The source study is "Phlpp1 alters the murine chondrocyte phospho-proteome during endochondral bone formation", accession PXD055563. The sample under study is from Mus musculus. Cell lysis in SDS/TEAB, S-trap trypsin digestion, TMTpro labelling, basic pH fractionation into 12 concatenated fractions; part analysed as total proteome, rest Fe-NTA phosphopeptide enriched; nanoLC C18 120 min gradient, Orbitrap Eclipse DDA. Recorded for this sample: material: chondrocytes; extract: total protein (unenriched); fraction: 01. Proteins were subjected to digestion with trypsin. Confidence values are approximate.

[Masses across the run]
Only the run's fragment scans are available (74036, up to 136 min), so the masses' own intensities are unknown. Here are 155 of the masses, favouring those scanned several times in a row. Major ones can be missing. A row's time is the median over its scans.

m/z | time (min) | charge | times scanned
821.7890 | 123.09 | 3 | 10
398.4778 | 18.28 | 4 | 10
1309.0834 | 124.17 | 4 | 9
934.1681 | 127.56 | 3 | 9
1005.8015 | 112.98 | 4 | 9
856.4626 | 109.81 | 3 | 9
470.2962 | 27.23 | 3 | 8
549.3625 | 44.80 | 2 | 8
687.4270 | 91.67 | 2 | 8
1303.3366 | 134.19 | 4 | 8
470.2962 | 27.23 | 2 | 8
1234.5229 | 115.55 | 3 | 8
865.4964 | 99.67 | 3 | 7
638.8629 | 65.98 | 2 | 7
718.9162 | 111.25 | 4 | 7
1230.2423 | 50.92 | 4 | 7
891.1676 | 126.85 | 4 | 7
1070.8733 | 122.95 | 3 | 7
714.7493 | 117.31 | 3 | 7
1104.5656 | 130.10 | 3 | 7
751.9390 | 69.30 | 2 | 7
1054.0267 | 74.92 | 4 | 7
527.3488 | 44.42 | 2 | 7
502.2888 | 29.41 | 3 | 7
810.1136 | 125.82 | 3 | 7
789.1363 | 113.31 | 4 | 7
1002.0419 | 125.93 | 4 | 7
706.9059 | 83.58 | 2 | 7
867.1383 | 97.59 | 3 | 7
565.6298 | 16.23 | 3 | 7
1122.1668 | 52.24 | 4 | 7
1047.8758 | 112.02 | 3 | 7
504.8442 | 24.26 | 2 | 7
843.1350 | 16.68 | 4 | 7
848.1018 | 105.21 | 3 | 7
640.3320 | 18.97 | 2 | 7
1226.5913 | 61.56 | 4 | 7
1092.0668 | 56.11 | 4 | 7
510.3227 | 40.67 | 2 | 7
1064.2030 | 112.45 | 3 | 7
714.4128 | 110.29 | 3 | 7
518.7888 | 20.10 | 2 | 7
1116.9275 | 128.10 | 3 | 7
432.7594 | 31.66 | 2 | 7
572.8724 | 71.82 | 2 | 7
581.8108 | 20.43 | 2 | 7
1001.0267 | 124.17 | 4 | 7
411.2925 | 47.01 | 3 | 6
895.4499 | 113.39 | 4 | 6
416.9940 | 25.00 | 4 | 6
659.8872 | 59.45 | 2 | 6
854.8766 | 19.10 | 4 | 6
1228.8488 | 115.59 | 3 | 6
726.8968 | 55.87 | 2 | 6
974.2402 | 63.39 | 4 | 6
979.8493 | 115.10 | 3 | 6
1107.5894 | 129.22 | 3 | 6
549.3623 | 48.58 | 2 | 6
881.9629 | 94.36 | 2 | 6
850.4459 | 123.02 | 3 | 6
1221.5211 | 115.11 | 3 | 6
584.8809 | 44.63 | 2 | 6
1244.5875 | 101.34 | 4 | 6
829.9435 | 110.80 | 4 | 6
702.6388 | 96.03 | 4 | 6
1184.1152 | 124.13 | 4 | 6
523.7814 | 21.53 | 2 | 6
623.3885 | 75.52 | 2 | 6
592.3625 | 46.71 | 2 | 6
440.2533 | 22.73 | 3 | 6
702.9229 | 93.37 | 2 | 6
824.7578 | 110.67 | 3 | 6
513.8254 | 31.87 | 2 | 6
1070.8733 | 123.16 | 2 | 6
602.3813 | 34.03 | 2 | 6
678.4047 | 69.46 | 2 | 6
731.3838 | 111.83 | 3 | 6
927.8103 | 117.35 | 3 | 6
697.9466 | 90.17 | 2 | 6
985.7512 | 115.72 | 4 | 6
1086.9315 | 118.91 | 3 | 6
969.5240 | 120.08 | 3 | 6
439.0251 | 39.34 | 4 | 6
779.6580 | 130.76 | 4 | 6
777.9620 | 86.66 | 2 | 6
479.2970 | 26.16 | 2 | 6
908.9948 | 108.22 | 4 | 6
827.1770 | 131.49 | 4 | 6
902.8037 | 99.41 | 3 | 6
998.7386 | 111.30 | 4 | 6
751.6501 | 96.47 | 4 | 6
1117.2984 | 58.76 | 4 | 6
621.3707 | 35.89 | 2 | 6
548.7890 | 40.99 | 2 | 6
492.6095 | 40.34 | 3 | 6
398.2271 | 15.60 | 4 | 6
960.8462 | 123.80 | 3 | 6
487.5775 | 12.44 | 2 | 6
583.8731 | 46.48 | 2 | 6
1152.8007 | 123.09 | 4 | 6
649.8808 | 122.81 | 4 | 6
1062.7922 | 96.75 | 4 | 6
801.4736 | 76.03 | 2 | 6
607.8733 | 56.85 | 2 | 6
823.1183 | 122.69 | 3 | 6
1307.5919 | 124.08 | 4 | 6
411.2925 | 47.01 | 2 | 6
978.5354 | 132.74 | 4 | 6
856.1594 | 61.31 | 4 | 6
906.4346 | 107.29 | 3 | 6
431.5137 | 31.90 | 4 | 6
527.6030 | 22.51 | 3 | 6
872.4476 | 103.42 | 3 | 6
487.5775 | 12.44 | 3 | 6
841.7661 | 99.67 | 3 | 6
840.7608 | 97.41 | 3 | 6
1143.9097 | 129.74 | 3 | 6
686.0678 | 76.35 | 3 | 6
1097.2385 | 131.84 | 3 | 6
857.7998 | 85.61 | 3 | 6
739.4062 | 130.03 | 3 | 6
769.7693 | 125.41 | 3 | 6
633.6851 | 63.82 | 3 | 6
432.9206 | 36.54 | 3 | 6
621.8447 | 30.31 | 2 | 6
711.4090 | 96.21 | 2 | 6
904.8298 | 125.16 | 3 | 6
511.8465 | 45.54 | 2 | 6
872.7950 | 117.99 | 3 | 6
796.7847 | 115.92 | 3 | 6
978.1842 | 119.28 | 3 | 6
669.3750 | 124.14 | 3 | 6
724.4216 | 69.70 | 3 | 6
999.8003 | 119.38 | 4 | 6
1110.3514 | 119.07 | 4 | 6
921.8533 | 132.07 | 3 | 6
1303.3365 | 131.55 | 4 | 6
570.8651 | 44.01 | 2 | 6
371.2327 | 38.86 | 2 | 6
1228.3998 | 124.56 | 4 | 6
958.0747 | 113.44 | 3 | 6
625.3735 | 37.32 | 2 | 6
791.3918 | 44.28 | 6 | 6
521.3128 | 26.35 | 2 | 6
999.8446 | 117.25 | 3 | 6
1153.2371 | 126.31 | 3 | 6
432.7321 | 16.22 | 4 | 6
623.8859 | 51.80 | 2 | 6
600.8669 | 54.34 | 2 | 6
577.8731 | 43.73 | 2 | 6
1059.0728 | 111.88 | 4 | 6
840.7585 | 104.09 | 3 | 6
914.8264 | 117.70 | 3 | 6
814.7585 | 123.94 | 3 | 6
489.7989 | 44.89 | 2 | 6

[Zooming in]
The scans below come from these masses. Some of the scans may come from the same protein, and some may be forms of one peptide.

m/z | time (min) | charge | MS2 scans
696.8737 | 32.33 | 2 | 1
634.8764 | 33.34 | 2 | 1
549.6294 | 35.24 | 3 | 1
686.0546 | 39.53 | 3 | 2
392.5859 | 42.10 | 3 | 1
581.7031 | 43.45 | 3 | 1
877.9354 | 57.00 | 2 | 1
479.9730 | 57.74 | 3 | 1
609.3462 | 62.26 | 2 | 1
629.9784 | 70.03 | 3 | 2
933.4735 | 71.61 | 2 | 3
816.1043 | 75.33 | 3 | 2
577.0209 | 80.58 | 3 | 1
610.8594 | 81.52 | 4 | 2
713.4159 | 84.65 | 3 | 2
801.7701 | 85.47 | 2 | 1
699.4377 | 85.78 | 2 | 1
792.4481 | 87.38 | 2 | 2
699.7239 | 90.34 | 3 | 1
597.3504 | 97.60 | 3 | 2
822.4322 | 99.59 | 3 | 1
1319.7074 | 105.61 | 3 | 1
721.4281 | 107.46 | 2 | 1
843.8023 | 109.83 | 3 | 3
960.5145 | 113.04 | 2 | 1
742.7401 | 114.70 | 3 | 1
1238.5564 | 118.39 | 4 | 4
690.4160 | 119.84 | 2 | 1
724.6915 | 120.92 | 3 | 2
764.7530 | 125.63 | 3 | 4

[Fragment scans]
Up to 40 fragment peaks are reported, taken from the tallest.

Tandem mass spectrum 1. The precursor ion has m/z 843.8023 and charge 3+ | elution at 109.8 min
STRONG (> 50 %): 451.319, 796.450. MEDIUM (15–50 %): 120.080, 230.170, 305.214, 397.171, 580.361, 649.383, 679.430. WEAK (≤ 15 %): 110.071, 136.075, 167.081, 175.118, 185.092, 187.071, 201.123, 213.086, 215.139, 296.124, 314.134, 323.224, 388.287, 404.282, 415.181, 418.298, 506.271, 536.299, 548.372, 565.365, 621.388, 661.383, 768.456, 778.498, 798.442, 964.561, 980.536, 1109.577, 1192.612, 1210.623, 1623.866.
Proposed peptide: [+304.2071]-SSGIFPSETLEIGEVVEK[+304.2071]
P(correct): 0.99
Matched peaks:
* 120.080 = immonium F
* 167.081 = int(PS-H2O)
* 185.092 = int(PS)
* 187.071 = int(GE)
* 215.139 = int(TL)
* 296.124 = int(PSE-H2O)
* 305.214 = whole tag
* 314.134 = int(PSE)
* 415.181 = int(PSET)
* 451.319 = y1
* 536.299 = b3
* 580.361 = y2
* 621.388 = a4
* 649.383 = b4
* 679.430 = y3
* 768.456 = a5
* 778.498 = y4
* 796.450 = b5
* 964.561 = y6
* 980.536 = b7
* 1109.577 = b8
* 1192.612 = b9-H2O
* 1210.623 = b9

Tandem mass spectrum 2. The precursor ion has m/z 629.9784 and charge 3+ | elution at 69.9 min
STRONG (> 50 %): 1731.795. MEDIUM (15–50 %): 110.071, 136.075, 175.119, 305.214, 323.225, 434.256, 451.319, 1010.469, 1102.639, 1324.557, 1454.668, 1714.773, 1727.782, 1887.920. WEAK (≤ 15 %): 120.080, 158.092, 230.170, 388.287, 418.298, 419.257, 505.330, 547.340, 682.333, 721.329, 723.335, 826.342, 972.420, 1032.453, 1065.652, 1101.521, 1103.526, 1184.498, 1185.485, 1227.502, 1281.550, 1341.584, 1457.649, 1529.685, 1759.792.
Proposed peptide: [+304.2071]-ELPPDQAEYC[+57.0215]IAR and a sodium ion in place of a proton (+21.982 Da), position not fixed by the fragments
P(correct): 0.90
Matched peaks:
* 136.075 = immonium Y
* 158.092 = y1-NH3
* 175.119 = y1
* 305.214 = whole tag
* 434.256 = b1
* 547.340 = b2
* 682.333 = y5
* 1010.469 = y8
* 1227.502 = y10-NH3
* 1324.557 = y11-NH3
* 1341.584 = y11
* 1454.668 = y12
* 1529.685 = b10
* 1887.920 = precursor

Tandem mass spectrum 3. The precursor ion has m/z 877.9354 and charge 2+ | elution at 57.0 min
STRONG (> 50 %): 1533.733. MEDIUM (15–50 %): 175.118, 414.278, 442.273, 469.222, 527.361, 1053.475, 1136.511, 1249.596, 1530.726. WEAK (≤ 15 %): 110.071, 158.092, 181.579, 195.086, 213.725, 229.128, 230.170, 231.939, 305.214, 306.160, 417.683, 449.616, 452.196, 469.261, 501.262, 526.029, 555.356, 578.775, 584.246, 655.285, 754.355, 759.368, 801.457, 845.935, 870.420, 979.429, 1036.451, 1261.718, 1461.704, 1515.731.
Proposed peptide: [+304.2071]-HIM[+15.9949]GQNVADYMR
P(correct): 0.99
Matched peaks:
* 110.071 = immonium H
* 158.092 = y1-NH3
* 175.118 = y1
* 305.214 = whole tag
* 306.160 = y2
* 414.278 = a1
* 442.273 = b1
* 452.196 = y3-NH3
* 469.222 = y3
* 501.262 = b6++
* 527.361 = a2
* 555.356 = b2
* 584.246 = y4
* 655.285 = y5
* 754.355 = y6
* 845.935 = precursor-CH4SO++
* 979.429 = y8-NH3
* 1036.451 = y9-NH3
* 1053.475 = y9
* 1136.511 = y10-CH4SO
* 1249.596 = y11-CH4SO

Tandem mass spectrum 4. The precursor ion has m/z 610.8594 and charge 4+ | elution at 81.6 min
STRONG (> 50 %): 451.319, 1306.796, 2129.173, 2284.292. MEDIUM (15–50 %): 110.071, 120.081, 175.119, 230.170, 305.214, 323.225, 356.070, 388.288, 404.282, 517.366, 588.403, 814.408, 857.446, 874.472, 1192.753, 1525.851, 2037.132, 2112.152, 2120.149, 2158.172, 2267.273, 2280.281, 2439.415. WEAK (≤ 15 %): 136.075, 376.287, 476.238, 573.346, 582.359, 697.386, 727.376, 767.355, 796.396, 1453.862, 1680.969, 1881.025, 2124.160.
Proposed peptide: [+304.2071]-VLAGDK[+304.2071]NFITAEELRR
P(correct): 0.99
Matched peaks:
* 120.081 = immonium F
* 175.119 = y1
* 305.214 = whole tag
* 376.287 = a1
* 404.282 = b1
* 517.366 = b2
* 573.346 = y4
* 588.403 = b3
* 857.446 = y7-NH3
* 874.472 = y7
* 1192.753 = b6
* 1306.796 = b7
* 1453.862 = b8
* 1680.969 = y11
* 2037.132 = y15

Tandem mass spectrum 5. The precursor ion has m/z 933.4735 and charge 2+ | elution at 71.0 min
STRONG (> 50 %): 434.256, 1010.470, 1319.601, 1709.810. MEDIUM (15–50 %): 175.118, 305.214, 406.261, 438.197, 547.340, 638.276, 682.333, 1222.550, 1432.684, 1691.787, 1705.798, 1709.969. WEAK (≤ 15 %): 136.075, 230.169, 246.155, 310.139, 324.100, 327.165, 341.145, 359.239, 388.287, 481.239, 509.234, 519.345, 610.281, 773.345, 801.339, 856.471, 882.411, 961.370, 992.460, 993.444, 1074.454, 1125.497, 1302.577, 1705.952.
Relative to scan 2, this peptide measures about 21.98 Da lighter. Recurring here: that scan's b1, b2, y1, y5 and y8. Moved by the same mass: that scan's y11 to 1319.601, y12 to 1432.684.
Proposed peptide: [+304.2071]-ELPPDQAEYC[+57.0215]IAR
P(correct): 0.99
Matched peaks:
* 136.075 = immonium Y
* 175.118 = y1
* 246.155 = y2
* 305.214 = whole tag
* 310.139 = int(PPD)
* 324.100 = int(YC[+57.0215])
* 341.145 = int(PDQ)
* 359.239 = y3
* 406.261 = a1
* 434.256 = b1
* 438.197 = int(PPDQ)
* 509.234 = int(PPDQA)
* 519.345 = a2
* 547.340 = b2
* 638.276 = int(PPDQAE)
* 682.333 = y5
* 856.471 = b5
* 882.411 = y7
* 992.460 = y8-H2O
* 993.444 = y8-NH3
* 1010.470 = y8
* 1125.497 = y9
* 1222.550 = y10
* 1302.577 = y11-NH3
* 1319.601 = y11
* 1432.684 = y12

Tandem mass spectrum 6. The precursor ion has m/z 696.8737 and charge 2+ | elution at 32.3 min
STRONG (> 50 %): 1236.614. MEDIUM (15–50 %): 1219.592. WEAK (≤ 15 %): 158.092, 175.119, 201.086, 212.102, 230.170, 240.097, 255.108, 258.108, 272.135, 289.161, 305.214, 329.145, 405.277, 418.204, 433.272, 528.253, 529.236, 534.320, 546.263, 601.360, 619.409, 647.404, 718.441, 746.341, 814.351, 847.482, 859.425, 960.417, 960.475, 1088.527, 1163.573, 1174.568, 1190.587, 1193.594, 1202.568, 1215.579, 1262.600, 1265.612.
Proposed peptide: [+304.2071]-QTIAEQENR
P(correct): 0.99
Matched peaks:
* 158.092 = y1-NH3
* 175.119 = y1
* 272.135 = y2-NH3
* 289.161 = y2
* 305.214 = whole tag
* 329.145 = int(AEQ)
* 405.277 = a1
* 418.204 = y3
* 433.272 = b1
* 528.253 = y4-H2O
* 529.236 = y4-NH3
* 534.320 = b2
* 546.263 = y4
* 619.409 = a3
* 647.404 = b3
* 718.441 = b4
* 746.341 = y6
* 847.482 = b5
* 859.425 = y7
* 960.475 = y8

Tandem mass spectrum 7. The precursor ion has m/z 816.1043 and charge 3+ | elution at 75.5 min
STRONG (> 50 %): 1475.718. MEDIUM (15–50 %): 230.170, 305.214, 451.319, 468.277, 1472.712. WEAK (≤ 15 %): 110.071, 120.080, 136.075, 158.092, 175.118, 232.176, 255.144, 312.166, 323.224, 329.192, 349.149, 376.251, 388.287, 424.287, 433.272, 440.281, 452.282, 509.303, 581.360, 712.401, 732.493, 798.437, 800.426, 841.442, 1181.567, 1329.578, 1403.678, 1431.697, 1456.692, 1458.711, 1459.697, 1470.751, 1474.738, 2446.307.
Proposed peptide: [+304.2071]-YLMEEDEDAYK[+304.2071]K[+304.2071]
P(correct): 0.99
Matched peaks:
* 136.075 = immonium Y
* 305.214 = whole tag
* 440.281 = a1
* 451.319 = y1
* 468.277 = b1
* 581.360 = b2
* 712.401 = b3
* 841.442 = b4
* 1329.578 = b8
* 2446.307 = precursor

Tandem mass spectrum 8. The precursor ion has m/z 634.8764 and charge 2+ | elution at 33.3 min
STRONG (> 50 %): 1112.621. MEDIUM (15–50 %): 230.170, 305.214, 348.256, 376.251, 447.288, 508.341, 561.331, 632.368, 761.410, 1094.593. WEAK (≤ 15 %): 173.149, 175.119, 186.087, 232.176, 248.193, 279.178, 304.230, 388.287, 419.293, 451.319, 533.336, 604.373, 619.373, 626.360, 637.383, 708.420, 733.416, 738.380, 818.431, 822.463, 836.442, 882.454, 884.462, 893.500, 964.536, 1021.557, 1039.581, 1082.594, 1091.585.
Proposed peptide: [+304.2071]-AANAEGK[+304.2071]
P(correct): 0.99
Matched peaks:
* 186.087 = int(AN)
* 305.214 = whole tag
* 348.256 = a1
* 376.251 = b1
* 419.293 = a2
* 447.288 = b2
* 451.319 = y1
* 508.341 = y2
* 533.336 = a3
* 561.331 = b3
* 604.373 = a4
* 619.373 = y3-H2O
* 626.360 = precursor-NH3++
* 632.368 = b4
* 637.383 = y3
* 708.420 = y4
* 733.416 = a5
* 761.410 = b5
* 818.431 = b6
* 822.463 = y5
* 893.500 = y6

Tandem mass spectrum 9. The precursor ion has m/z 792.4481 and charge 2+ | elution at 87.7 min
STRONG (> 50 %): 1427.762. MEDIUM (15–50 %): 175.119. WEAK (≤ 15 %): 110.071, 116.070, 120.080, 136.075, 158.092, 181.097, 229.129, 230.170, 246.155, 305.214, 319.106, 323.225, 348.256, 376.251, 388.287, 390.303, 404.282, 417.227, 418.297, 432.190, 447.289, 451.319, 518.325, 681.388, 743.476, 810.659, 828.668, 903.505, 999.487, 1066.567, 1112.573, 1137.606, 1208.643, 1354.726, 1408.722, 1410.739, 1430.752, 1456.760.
Proposed peptide: [+304.2071]-AAAYC[+57.0215]TGLLLAR
P(correct): 0.99
Matched peaks:
* 136.075 = immonium Y
* 158.092 = y1-NH3
* 175.119 = y1
* 229.129 = y2-NH3
* 246.155 = y2
* 305.214 = whole tag
* 319.106 = int(C[+57.0215]TG)
* 348.256 = a1
* 376.251 = b1
* 432.190 = int(C[+57.0215]TGL)
* 447.289 = b2
* 518.325 = b3
* 681.388 = b4
* 743.476 = y7
* 903.505 = y8
* 999.487 = b7
* 1066.567 = y9
* 1112.573 = b8
* 1137.606 = y10
* 1208.643 = y11

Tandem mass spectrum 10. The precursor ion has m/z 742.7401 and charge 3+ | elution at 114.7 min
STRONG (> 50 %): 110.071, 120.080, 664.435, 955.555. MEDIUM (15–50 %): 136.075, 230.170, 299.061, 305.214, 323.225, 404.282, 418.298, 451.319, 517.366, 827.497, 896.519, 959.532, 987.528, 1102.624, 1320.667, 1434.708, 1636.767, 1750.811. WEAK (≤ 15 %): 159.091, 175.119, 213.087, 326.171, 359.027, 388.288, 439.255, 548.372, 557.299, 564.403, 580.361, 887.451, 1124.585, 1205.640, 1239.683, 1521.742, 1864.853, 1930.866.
Proposed peptide: [+304.2071]-VLFYC[+57.0215]HFPDLLLTQR
P(correct): 0.99
Matched peaks:
* 110.071 = immonium H
* 120.080 = immonium F
* 136.075 = immonium Y
* 175.119 = y1
* 213.087 = int(PD)
* 305.214 = whole tag
* 326.171 = int(PDL)
* 404.282 = b1
* 439.255 = int(PDLL)
* 517.366 = b2
* 664.435 = b3
* 827.497 = b4
* 955.555 = y8
* 959.532 = a5
* 987.528 = b5
* 1102.624 = y9
* 1124.585 = b6
* 1239.683 = y10

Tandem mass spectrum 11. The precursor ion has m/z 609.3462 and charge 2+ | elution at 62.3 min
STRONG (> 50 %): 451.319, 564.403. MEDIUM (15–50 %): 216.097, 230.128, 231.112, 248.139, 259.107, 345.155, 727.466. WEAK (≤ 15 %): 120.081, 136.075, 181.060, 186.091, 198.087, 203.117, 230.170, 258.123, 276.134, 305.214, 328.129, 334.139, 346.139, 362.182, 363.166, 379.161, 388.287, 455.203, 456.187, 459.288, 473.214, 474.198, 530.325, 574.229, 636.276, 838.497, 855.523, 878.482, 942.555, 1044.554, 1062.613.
Proposed peptide: QFSQYIK[+304.2071]
P(correct): 0.99
Matched peaks:
* 120.081 = immonium F
* 136.075 = immonium Y
* 198.087 = int(SQ-H2O)
* 216.097 = int(SQ)
* 248.139 = a2
* 258.123 = b2-H2O
* 259.107 = b2-NH3
* 276.134 = b2
* 305.214 = whole tag
* 345.155 = b3-H2O
* 346.139 = b3-NH3
* 363.166 = b3
* 379.161 = int(SQY)
* 451.319 = y1
* 473.214 = b4-H2O
* 474.198 = b4-NH3
* 564.403 = y2
* 636.276 = b5-H2O
* 727.466 = y3
* 838.497 = y4-NH3
* 855.523 = y4
* 942.555 = y5

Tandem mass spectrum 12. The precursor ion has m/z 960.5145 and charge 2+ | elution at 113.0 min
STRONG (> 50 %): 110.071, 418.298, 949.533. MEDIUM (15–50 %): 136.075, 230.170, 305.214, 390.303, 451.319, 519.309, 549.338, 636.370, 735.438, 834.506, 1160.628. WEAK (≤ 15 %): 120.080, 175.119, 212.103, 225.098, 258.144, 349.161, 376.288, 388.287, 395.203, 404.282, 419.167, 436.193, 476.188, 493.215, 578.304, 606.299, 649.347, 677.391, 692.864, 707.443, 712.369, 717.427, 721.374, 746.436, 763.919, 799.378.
Proposed peptide: [+304.2071]-IMSVVDPNHSGLVTF
P(correct): 0.99
Matched peaks:
* 110.071 = immonium H
* 120.080 = immonium F
* 212.103 = int(PN)
* 225.098 = int(HS)
* 258.144 = int(SGL)
* 305.214 = whole tag
* 349.161 = int(PNH)
* 390.303 = a1
* 395.203 = int(HSGL)
* 418.298 = b1
* 436.193 = int(PNHS)
* 493.215 = int(PNHSG)
* 549.338 = b2
* 606.299 = int(PNHSGL)
* 636.370 = b3
* 649.347 = b9++
* 692.864 = b10++
* 707.443 = a4
* 712.369 = b11-H2O++
* 717.427 = b4-H2O
* 721.374 = b11++
* 735.438 = b4
* 834.506 = b5
* 949.533 = b6
* 1160.628 = b8

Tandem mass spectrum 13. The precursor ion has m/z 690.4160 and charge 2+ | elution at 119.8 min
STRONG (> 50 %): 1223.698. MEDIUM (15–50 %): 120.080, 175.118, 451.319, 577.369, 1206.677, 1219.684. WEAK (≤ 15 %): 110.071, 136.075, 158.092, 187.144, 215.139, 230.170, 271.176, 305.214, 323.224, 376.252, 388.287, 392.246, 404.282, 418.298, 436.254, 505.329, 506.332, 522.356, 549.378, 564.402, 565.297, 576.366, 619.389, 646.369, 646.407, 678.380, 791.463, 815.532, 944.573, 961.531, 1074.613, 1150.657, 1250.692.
Proposed peptide: [+304.2071]-MEILSTLLR
P(correct): 0.99
Matched peaks:
* 158.092 = y1-NH3
* 175.118 = y1
* 271.176 = y2-NH3
* 305.214 = whole tag
* 436.254 = b1
* 565.297 = b2
* 678.380 = b3
* 791.463 = b4
* 815.532 = y7
* 944.573 = y8
* 961.531 = b6-H2O
* 1074.613 = b7-H2O

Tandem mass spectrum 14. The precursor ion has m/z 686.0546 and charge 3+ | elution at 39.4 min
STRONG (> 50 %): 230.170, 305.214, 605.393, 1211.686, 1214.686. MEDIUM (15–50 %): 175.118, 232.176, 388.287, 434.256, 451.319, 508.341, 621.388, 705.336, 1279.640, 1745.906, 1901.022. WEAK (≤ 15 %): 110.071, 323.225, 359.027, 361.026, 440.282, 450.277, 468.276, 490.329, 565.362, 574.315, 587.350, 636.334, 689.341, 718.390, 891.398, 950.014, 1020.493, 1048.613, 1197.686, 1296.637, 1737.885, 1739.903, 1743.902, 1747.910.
Proposed peptide: unidentified

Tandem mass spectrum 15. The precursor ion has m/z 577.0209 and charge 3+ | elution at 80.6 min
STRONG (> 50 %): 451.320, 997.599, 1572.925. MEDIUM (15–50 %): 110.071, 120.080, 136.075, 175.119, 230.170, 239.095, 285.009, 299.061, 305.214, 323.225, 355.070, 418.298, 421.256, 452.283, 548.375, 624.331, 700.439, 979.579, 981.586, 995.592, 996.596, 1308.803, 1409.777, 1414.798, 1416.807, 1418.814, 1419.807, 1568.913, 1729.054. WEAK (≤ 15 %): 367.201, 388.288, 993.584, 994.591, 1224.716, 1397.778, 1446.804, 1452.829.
Proposed peptide: [+304.2071]-K[+304.2071]LITEDFVR
P(correct): 0.90
Matched peaks:
* 120.080 = immonium F
* 175.119 = y1
* 305.214 = whole tag
* 421.256 = y3
* 1308.803 = b6
* 1729.054 = precursor

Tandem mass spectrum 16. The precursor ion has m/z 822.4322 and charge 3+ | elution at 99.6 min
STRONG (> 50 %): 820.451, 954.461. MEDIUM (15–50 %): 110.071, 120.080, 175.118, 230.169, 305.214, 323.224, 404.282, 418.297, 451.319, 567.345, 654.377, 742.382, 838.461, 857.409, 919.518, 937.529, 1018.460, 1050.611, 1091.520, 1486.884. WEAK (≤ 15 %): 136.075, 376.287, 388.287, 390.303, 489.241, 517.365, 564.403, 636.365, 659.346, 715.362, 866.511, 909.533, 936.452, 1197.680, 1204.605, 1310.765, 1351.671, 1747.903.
Proposed peptide: [+304.2071]-VYSPSVLFLHPDM[+15.9949]GIGGAER
P(correct): 0.99
Matched peaks:
* 110.071 = immonium H
* 120.080 = immonium F
* 136.075 = immonium Y
* 175.118 = y1
* 305.214 = whole tag
* 376.287 = a1
* 404.282 = b1
* 489.241 = y5
* 567.345 = b2
* 636.365 = b3-H2O
* 654.377 = b3
* 659.346 = y7
* 742.382 = y8-CH4SO
* 820.451 = b5-H2O
* 838.461 = b5
* 857.409 = y9-CH4SO
* 909.533 = a6
* 919.518 = b6-H2O
* 937.529 = b6
* 954.461 = y10-CH4SO
* 1018.460 = y10
* 1050.611 = b7
* 1091.520 = y11-CH4SO
* 1197.680 = b8
* 1204.605 = y12-CH4SO
* 1310.765 = b9
* 1351.671 = y13-CH4SO
* 1747.903 = y17-CH4SO

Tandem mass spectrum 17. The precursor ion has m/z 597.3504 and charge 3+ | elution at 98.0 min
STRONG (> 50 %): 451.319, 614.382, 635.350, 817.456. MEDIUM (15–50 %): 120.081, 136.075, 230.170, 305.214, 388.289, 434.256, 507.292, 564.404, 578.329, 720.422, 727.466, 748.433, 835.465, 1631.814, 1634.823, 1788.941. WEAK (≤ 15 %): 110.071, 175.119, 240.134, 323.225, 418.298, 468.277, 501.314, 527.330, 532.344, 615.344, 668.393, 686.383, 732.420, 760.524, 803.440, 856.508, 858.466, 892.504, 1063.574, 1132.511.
Proposed peptide: [+304.2071]-MAAGISVELYK[+304.2071]
P(correct): 0.99
Matched peaks:
* 136.075 = immonium Y
* 305.214 = whole tag
* 451.319 = y1
* 507.292 = b2
* 578.329 = b3
* 614.382 = y2
* 635.350 = b4
* 727.466 = y3
* 748.433 = b5
* 817.456 = b6-H2O
* 835.465 = b6
* 856.508 = y4
* 1063.574 = b8

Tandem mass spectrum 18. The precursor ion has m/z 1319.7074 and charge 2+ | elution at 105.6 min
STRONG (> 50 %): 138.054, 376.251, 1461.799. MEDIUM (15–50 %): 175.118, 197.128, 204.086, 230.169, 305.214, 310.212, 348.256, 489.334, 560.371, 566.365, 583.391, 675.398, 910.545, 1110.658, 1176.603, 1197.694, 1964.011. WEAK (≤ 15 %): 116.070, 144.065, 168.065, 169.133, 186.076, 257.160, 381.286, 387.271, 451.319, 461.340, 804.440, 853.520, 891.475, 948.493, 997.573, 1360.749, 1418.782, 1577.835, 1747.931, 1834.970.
Proposed peptide: [+304.2071]-ALADESGLDTYSLSGGGGVPVLVR selected as M+1
P(correct): 0.99
Matched peaks:
* 169.133 = int(VP-CO)
* 175.118 = y1
* 197.128 = int(VP)
* 257.160 = y2-NH3
* 305.214 = whole tag
* 310.212 = int(PVL)
* 348.256 = a1
* 376.251 = b1
* 387.271 = y3
* 461.340 = a2
* 489.334 = b2
* 560.371 = b3
* 566.365 = y5-NH3
* 583.391 = y5
* 675.398 = b4
* 804.440 = b5
* 853.520 = y9
* 891.475 = b6
* 910.545 = y10
* 948.493 = b7
* 997.573 = y11
* 1110.658 = y12
* 1176.603 = b9
* 1197.694 = y13
* 1360.749 = y14
* 1461.799 = y15

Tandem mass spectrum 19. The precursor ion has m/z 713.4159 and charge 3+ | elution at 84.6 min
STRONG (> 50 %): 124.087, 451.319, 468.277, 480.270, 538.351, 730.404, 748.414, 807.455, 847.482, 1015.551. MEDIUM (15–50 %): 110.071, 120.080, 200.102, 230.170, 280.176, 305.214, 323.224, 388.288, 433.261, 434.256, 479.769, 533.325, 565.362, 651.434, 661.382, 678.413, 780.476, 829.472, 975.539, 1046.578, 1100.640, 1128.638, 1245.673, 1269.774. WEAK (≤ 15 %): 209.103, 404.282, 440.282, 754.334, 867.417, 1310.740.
Proposed peptide: [+304.2071]-EVQSVQAQALELSK[+304.2071]
P(correct): 0.99
Matched peaks:
* 200.102 = int(QA)
* 305.214 = whole tag
* 434.256 = b1
* 451.319 = y1
* 533.325 = b2
* 538.351 = y2
* 651.434 = y3
* 661.382 = b3
* 730.404 = b4-H2O
* 748.414 = b4
* 780.476 = y4
* 829.472 = b5-H2O
* 847.482 = b5
* 975.539 = b6
* 1046.578 = b7
* 1245.673 = b9

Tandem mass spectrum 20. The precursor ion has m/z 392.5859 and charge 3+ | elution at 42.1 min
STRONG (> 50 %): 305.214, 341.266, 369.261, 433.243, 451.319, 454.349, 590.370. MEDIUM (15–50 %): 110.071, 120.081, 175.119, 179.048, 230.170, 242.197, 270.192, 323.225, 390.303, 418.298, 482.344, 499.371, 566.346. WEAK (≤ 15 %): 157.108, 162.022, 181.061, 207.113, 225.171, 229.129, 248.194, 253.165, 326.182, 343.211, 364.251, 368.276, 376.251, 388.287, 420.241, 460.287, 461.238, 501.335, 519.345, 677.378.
Proposed peptide: RLVIQDK[+304.2071]
P(correct): 0.99
Matched peaks:
* 242.197 = a2
* 253.165 = b2-NH3
* 270.192 = b2
* 305.214 = whole tag
* 341.266 = a3
* 369.261 = b3
* 451.319 = y1
* 454.349 = a4
* 482.344 = b4
* 566.346 = y2
* 677.378 = y3-NH3

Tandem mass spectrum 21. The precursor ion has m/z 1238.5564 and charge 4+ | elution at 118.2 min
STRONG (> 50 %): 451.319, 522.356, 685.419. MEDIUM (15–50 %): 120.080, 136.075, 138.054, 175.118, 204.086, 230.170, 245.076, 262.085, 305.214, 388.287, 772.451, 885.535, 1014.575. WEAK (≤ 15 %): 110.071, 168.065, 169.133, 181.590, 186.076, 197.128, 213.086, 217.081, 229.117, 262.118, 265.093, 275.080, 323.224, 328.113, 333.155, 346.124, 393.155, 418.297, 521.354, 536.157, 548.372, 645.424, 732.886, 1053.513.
Proposed peptide: unidentified

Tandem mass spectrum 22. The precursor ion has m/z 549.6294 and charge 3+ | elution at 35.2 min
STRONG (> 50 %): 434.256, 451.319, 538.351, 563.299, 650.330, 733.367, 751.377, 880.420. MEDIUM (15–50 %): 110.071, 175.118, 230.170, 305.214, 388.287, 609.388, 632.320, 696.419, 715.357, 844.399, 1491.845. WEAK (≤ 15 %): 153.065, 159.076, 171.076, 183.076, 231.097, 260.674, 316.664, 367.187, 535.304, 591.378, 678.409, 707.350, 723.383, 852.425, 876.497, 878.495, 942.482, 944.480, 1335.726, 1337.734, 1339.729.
Proposed peptide: [+304.2071]-EESTEASASK[+304.2071]
P(correct): 0.99
Matched peaks:
* 159.076 = int(AS)
* 231.097 = int(TE)
* 260.674 = y2-H2O++
* 305.214 = whole tag
* 434.256 = b1
* 451.319 = y1
* 535.304 = a2
* 538.351 = y2
* 563.299 = b2
* 591.378 = y3-H2O
* 609.388 = y3
* 632.320 = b3-H2O
* 650.330 = b3
* 678.409 = y4-H2O
* 696.419 = y4
* 723.383 = a4
* 733.367 = b4-H2O
* 751.377 = b4
* 852.425 = a5
* 878.495 = y6-H2O
* 880.420 = b5

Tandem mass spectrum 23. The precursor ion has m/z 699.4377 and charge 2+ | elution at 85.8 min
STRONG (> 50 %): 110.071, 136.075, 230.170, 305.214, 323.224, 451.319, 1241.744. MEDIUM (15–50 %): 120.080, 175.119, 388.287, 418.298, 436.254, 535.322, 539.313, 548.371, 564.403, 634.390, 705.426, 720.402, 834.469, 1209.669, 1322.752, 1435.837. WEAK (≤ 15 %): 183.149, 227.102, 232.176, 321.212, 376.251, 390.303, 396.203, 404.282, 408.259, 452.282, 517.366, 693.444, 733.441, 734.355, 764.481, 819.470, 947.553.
Proposed peptide: [+304.2071]-MVVAELK[+304.2071]
P(correct): 0.99
Matched peaks:
* 305.214 = whole tag
* 408.259 = a1
* 436.254 = b1
* 451.319 = y1
* 535.322 = b2
* 564.403 = y2
* 634.390 = b3
* 693.444 = y3
* 705.426 = b4
* 764.481 = y4
* 834.469 = b5
* 947.553 = b6

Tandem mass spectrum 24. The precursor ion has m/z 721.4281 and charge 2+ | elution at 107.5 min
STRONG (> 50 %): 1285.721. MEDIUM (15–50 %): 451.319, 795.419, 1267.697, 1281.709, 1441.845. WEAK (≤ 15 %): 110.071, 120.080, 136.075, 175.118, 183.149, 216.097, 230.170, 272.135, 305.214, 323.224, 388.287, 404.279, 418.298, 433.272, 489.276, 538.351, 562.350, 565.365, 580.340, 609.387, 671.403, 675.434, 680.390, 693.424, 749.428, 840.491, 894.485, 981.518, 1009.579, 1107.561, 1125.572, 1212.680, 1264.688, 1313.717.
Proposed peptide: [+304.2071]-QFLFLSINR
P(correct): 0.99
Matched peaks:
* 120.080 = immonium F
* 175.118 = y1
* 272.135 = y2-NH3
* 305.214 = whole tag
* 433.272 = b1
* 489.276 = y4
* 580.340 = b2
* 693.424 = b3
* 749.428 = y6
* 840.491 = b4
* 1009.579 = y8
* 1441.845 = precursor

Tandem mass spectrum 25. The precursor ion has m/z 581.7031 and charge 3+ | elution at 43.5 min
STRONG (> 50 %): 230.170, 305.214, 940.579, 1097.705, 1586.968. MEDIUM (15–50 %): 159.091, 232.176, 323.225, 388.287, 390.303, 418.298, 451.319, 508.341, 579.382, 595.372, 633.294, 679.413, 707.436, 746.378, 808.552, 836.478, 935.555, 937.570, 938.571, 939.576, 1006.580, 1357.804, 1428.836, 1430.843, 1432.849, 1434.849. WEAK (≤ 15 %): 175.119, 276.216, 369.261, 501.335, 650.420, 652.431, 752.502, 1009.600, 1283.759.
Proposed peptide: [+304.2071]-K[+304.2071]AVEGAAGK[+304.2071]
P(correct): 0.99
Matched peaks:
* 305.214 = whole tag
* 369.261 = b1++
* 451.319 = y1
* 508.341 = y2
* 579.382 = y3
* 650.420 = y4
* 707.436 = y5
* 808.552 = b2
* 836.478 = y6
* 935.555 = y7
* 1006.580 = y8

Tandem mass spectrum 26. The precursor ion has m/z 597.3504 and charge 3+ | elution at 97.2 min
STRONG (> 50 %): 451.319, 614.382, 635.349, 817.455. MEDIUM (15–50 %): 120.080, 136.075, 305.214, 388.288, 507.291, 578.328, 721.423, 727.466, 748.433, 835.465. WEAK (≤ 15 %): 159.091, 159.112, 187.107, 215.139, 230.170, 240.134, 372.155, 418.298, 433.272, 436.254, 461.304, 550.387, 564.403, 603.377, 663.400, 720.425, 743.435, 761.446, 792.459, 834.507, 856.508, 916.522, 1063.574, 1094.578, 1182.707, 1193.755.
Same precursor as scan 17. The peaks in common include that scan's b4, b5, b6, b8, y1, y2, y3 and y4.
Proposed peptide: [+304.2071]-MAAGISVELYK[+304.2071]
P(correct): 0.99
Matched peaks:
* 136.075 = immonium Y
* 159.112 = int(SV-CO)
* 187.107 = int(SV)
* 305.214 = whole tag
* 436.254 = b1
* 451.319 = y1
* 507.291 = b2
* 578.328 = b3
* 614.382 = y2
* 635.349 = b4
* 727.466 = y3
* 748.433 = b5
* 817.455 = b6-H2O
* 835.465 = b6
* 856.508 = y4
* 916.522 = b7-H2O
* 1063.574 = b8

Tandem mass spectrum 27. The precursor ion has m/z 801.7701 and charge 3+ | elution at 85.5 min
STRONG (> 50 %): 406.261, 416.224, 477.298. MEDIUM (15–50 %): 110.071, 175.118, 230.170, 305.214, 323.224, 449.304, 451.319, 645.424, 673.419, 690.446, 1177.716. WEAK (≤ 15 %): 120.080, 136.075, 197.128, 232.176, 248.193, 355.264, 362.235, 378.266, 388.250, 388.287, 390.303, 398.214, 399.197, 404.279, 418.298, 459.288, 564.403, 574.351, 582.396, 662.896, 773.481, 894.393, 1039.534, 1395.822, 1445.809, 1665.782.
Proposed peptide: [+304.2071]-K[+304.2071]PAQSGFALFTDDPSGR selected as M+1
P(correct): 0.90
Matched peaks:
* 120.080 = immonium F
* 175.118 = y1
* 305.214 = whole tag
* 398.214 = y4-H2O
* 399.197 = y4-NH3
* 416.224 = y4
* 662.896 = b7++
* 894.393 = y8
* 1177.716 = b6
* 1395.822 = b8
* 1665.782 = y16

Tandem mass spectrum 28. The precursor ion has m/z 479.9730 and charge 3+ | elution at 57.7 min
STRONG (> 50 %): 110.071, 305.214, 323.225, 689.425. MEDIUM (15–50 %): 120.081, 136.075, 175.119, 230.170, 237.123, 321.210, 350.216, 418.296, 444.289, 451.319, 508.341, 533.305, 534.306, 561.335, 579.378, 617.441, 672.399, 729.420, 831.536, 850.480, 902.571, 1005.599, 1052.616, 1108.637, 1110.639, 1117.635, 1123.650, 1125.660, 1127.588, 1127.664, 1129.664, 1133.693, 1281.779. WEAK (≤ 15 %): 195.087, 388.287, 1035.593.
Proposed peptide: [+304.2071]-RIDGLAGK[+304.2071]
P(correct): 0.99
Matched peaks:
* 305.214 = whole tag
* 451.319 = y1
* 508.341 = y2
* 579.378 = y3
* 672.399 = b3-NH3
* 689.425 = b3
* 729.420 = b4-NH3

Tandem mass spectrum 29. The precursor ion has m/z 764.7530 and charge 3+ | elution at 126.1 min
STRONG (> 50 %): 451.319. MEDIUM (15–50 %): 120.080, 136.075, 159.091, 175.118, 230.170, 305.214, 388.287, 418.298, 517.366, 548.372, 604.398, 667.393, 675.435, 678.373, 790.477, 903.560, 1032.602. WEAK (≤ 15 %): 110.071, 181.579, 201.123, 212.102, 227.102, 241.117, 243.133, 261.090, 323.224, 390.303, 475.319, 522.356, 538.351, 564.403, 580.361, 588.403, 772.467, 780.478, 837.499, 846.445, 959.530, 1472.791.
Proposed peptide: [+304.2071]-IVSWLEMEYGLSEK[+304.2071]
P(correct): 0.99
Matched peaks:
* 136.075 = immonium Y
* 159.091 = immonium W
* 201.123 = int(LS)
* 243.133 = int(LE)
* 261.090 = int(EM)
* 305.214 = whole tag
* 390.303 = a1
* 418.298 = b1
* 451.319 = y1
* 517.366 = b2
* 580.361 = y2
* 604.398 = b3
* 667.393 = y3
* 772.467 = b4-H2O
* 780.478 = y4
* 790.477 = b4
* 837.499 = y5
* 903.560 = b5
* 1032.602 = b6

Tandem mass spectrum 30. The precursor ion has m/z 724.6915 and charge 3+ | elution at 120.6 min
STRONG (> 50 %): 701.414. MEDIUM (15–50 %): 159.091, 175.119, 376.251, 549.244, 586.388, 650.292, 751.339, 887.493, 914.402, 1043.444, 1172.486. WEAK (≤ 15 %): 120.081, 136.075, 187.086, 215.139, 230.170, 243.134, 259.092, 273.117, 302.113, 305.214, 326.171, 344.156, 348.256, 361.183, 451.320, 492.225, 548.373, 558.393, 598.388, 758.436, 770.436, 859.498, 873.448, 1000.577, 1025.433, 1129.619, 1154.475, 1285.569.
Proposed peptide: [+304.2071]-APIDWIEEYTTGMADR
P(correct): 0.99
Matched peaks:
* 136.075 = immonium Y
* 159.091 = immonium W
* 175.119 = y1
* 215.139 = int(IE-CO)
* 243.134 = int(IE)
* 259.092 = int(EE)
* 273.117 = y2-NH3
* 302.113 = int(DW)
* 305.214 = whole tag
* 326.171 = int(PID)
* 344.156 = y3-NH3
* 348.256 = a1
* 361.183 = y3
* 376.251 = b1
* 492.225 = y4
* 549.244 = y5
* 558.393 = a3
* 586.388 = b3
* 650.292 = y6
* 701.414 = b4
* 751.339 = y7
* 859.498 = a5
* 887.493 = b5
* 914.402 = y8
* 1000.577 = b6
* 1025.433 = y9-H2O
* 1043.444 = y9
* 1129.619 = b7
* 1154.475 = y10-H2O
* 1172.486 = y10
* 1285.569 = y11

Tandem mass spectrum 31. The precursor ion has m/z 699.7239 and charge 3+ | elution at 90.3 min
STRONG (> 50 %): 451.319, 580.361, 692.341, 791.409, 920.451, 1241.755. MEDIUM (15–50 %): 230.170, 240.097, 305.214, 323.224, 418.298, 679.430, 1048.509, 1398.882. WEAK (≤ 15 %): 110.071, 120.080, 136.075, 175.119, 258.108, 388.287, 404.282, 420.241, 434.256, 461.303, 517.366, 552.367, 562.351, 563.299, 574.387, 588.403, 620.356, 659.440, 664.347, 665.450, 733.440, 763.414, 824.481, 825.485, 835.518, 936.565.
Proposed peptide: [+304.2071]-EEEVEQLTGVVEK[+304.2071]
P(correct): 0.99
Matched peaks:
* 240.097 = int(EQ-H2O)
* 258.108 = int(EQ)
* 305.214 = whole tag
* 434.256 = b1
* 451.319 = y1
* 562.351 = y2-H2O
* 563.299 = b2
* 580.361 = y2
* 664.347 = a3
* 679.430 = y3
* 692.341 = b3
* 763.414 = a4
* 791.409 = b4
* 835.518 = y5
* 920.451 = b5
* 936.565 = y6
* 1048.509 = b6

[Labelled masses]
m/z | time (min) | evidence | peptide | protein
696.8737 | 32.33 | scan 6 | [+304.2071]-QTIAEQENR | Akap9
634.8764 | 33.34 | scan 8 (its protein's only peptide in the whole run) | [+304.2071]-AANAEGK[+304.2071] | Dnttip2 (rests on one peptide)
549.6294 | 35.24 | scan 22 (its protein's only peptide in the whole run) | [+304.2071]-EESTEASASK[+304.2071] | Hm13 (rests on one peptide)
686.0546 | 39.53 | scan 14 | no label | -
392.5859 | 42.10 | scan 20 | RLVIQDK[+304.2071] | Rpl5
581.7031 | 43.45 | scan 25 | [+304.2071]-K[+304.2071]AVEGAAGK[+304.2071] | Fkbp5
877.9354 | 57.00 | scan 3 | [+304.2071]-HIM[+15.9949]GQNVADYMR | Rpl5
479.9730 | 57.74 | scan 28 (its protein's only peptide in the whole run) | [+304.2071]-RIDGLAGK[+304.2071] | Kcnn4 (rests on one peptide)
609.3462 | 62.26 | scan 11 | QFSQYIK[+304.2071] | Rpl5
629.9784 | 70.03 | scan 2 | [+304.2071]-ELPPDQAEYC[+57.0215]IAR with a sodium ion in place of a proton (+21.982 Da); the site is not settled | Actn4 (or a close relative)
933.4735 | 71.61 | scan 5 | [+304.2071]-ELPPDQAEYC[+57.0215]IAR | Actn4 (or a close relative)
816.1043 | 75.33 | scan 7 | [+304.2071]-YLMEEDEDAYK[+304.2071]K[+304.2071] | Rpl5
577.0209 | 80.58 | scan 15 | [+304.2071]-K[+304.2071]LITEDFVR | Nsmce3
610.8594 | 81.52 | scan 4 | [+304.2071]-VLAGDK[+304.2071]NFITAEELRR | Actn4
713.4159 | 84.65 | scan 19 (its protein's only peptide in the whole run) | [+304.2071]-EVQSVQAQALELSK[+304.2071] | Pml (rests on one peptide)
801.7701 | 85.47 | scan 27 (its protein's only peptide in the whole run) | [+304.2071]-K[+304.2071]PAQSGFALFTDDPSGR selected as M+1 | Plekhh2 (rests on one peptide)
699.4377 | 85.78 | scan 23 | [+304.2071]-MVVAELK[+304.2071] | Akap9
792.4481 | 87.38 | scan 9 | [+304.2071]-AAAYC[+57.0215]TGLLLAR | Rpl5
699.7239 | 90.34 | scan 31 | [+304.2071]-EEEVEQLTGVVEK[+304.2071] | Akap9
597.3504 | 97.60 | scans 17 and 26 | [+304.2071]-MAAGISVELYK[+304.2071] | Scpep1
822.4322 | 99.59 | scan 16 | [+304.2071]-VYSPSVLFLHPDM[+15.9949]GIGGAER | Alg2
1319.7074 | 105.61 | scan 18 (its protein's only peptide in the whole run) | [+304.2071]-ALADESGLDTYSLSGGGGVPVLVR selected as M+1 | Naglu (rests on one peptide)
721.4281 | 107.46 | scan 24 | [+304.2071]-QFLFLSINR | Alg2
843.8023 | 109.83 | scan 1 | [+304.2071]-SSGIFPSETLEIGEVVEK[+304.2071] | Akap9
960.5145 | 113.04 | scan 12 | [+304.2071]-IMSVVDPNHSGLVTF | Actn4
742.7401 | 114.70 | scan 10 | [+304.2071]-VLFYC[+57.0215]HFPDLLLTQR | Alg2
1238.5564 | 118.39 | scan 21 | no label | -
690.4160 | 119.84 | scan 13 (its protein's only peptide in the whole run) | [+304.2071]-MEILSTLLR | Plekhh2 (rests on one peptide)
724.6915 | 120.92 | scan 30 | [+304.2071]-APIDWIEEYTTGMADR | Alg2
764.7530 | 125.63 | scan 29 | [+304.2071]-IVSWLEMEYGLSEK[+304.2071] | Fkbp5

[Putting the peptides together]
- Scans 1, 6, 23 and 31: 4 peptides of A-kinase anchor protein 9 (Akap9, Q70FJ1). These scans cover residues 528-536, 893-910, 2306-2318 and 3050-3056 of its 3797 residues.
- Scans 2, 4, 5 and 12: 3 peptides of Alpha-actinin-4 (Actn4, P57780). These scans cover residues 815-829 and 855-883 of its 912 residues. 1 of the peptides could also come from a close relative.
- Scans 3, 7, 9, 11 and 20: 5 peptides of Large ribosomal subunit protein uL18 (Rpl5, P47962). These scans cover residues 35-41, 96-107 and 198-228 of its 297 residues.
- Scans 10, 16, 24 and 30: 4 peptides of Alpha-1,3/1,6-mannosyltransferase ALG2 (Alg2, Q9DBE8). These scans cover residues 12-31, 133-147, 157-172 and 225-233 of its 415 residues.
- Scans 13 and 27: 2 peptides of Pleckstrin homology domain-containing family H member 2 (Plekhh2, Q8C115). These scans cover residues 1103-1111 and 1157-1173 of its 1491 residues.
- Scans 25 and 29: 2 peptides of Peptidyl-prolyl cis-trans isomerase FKBP5 (Fkbp5, Q64378). These scans cover residues 294-307 and 432-440 of its 456 residues.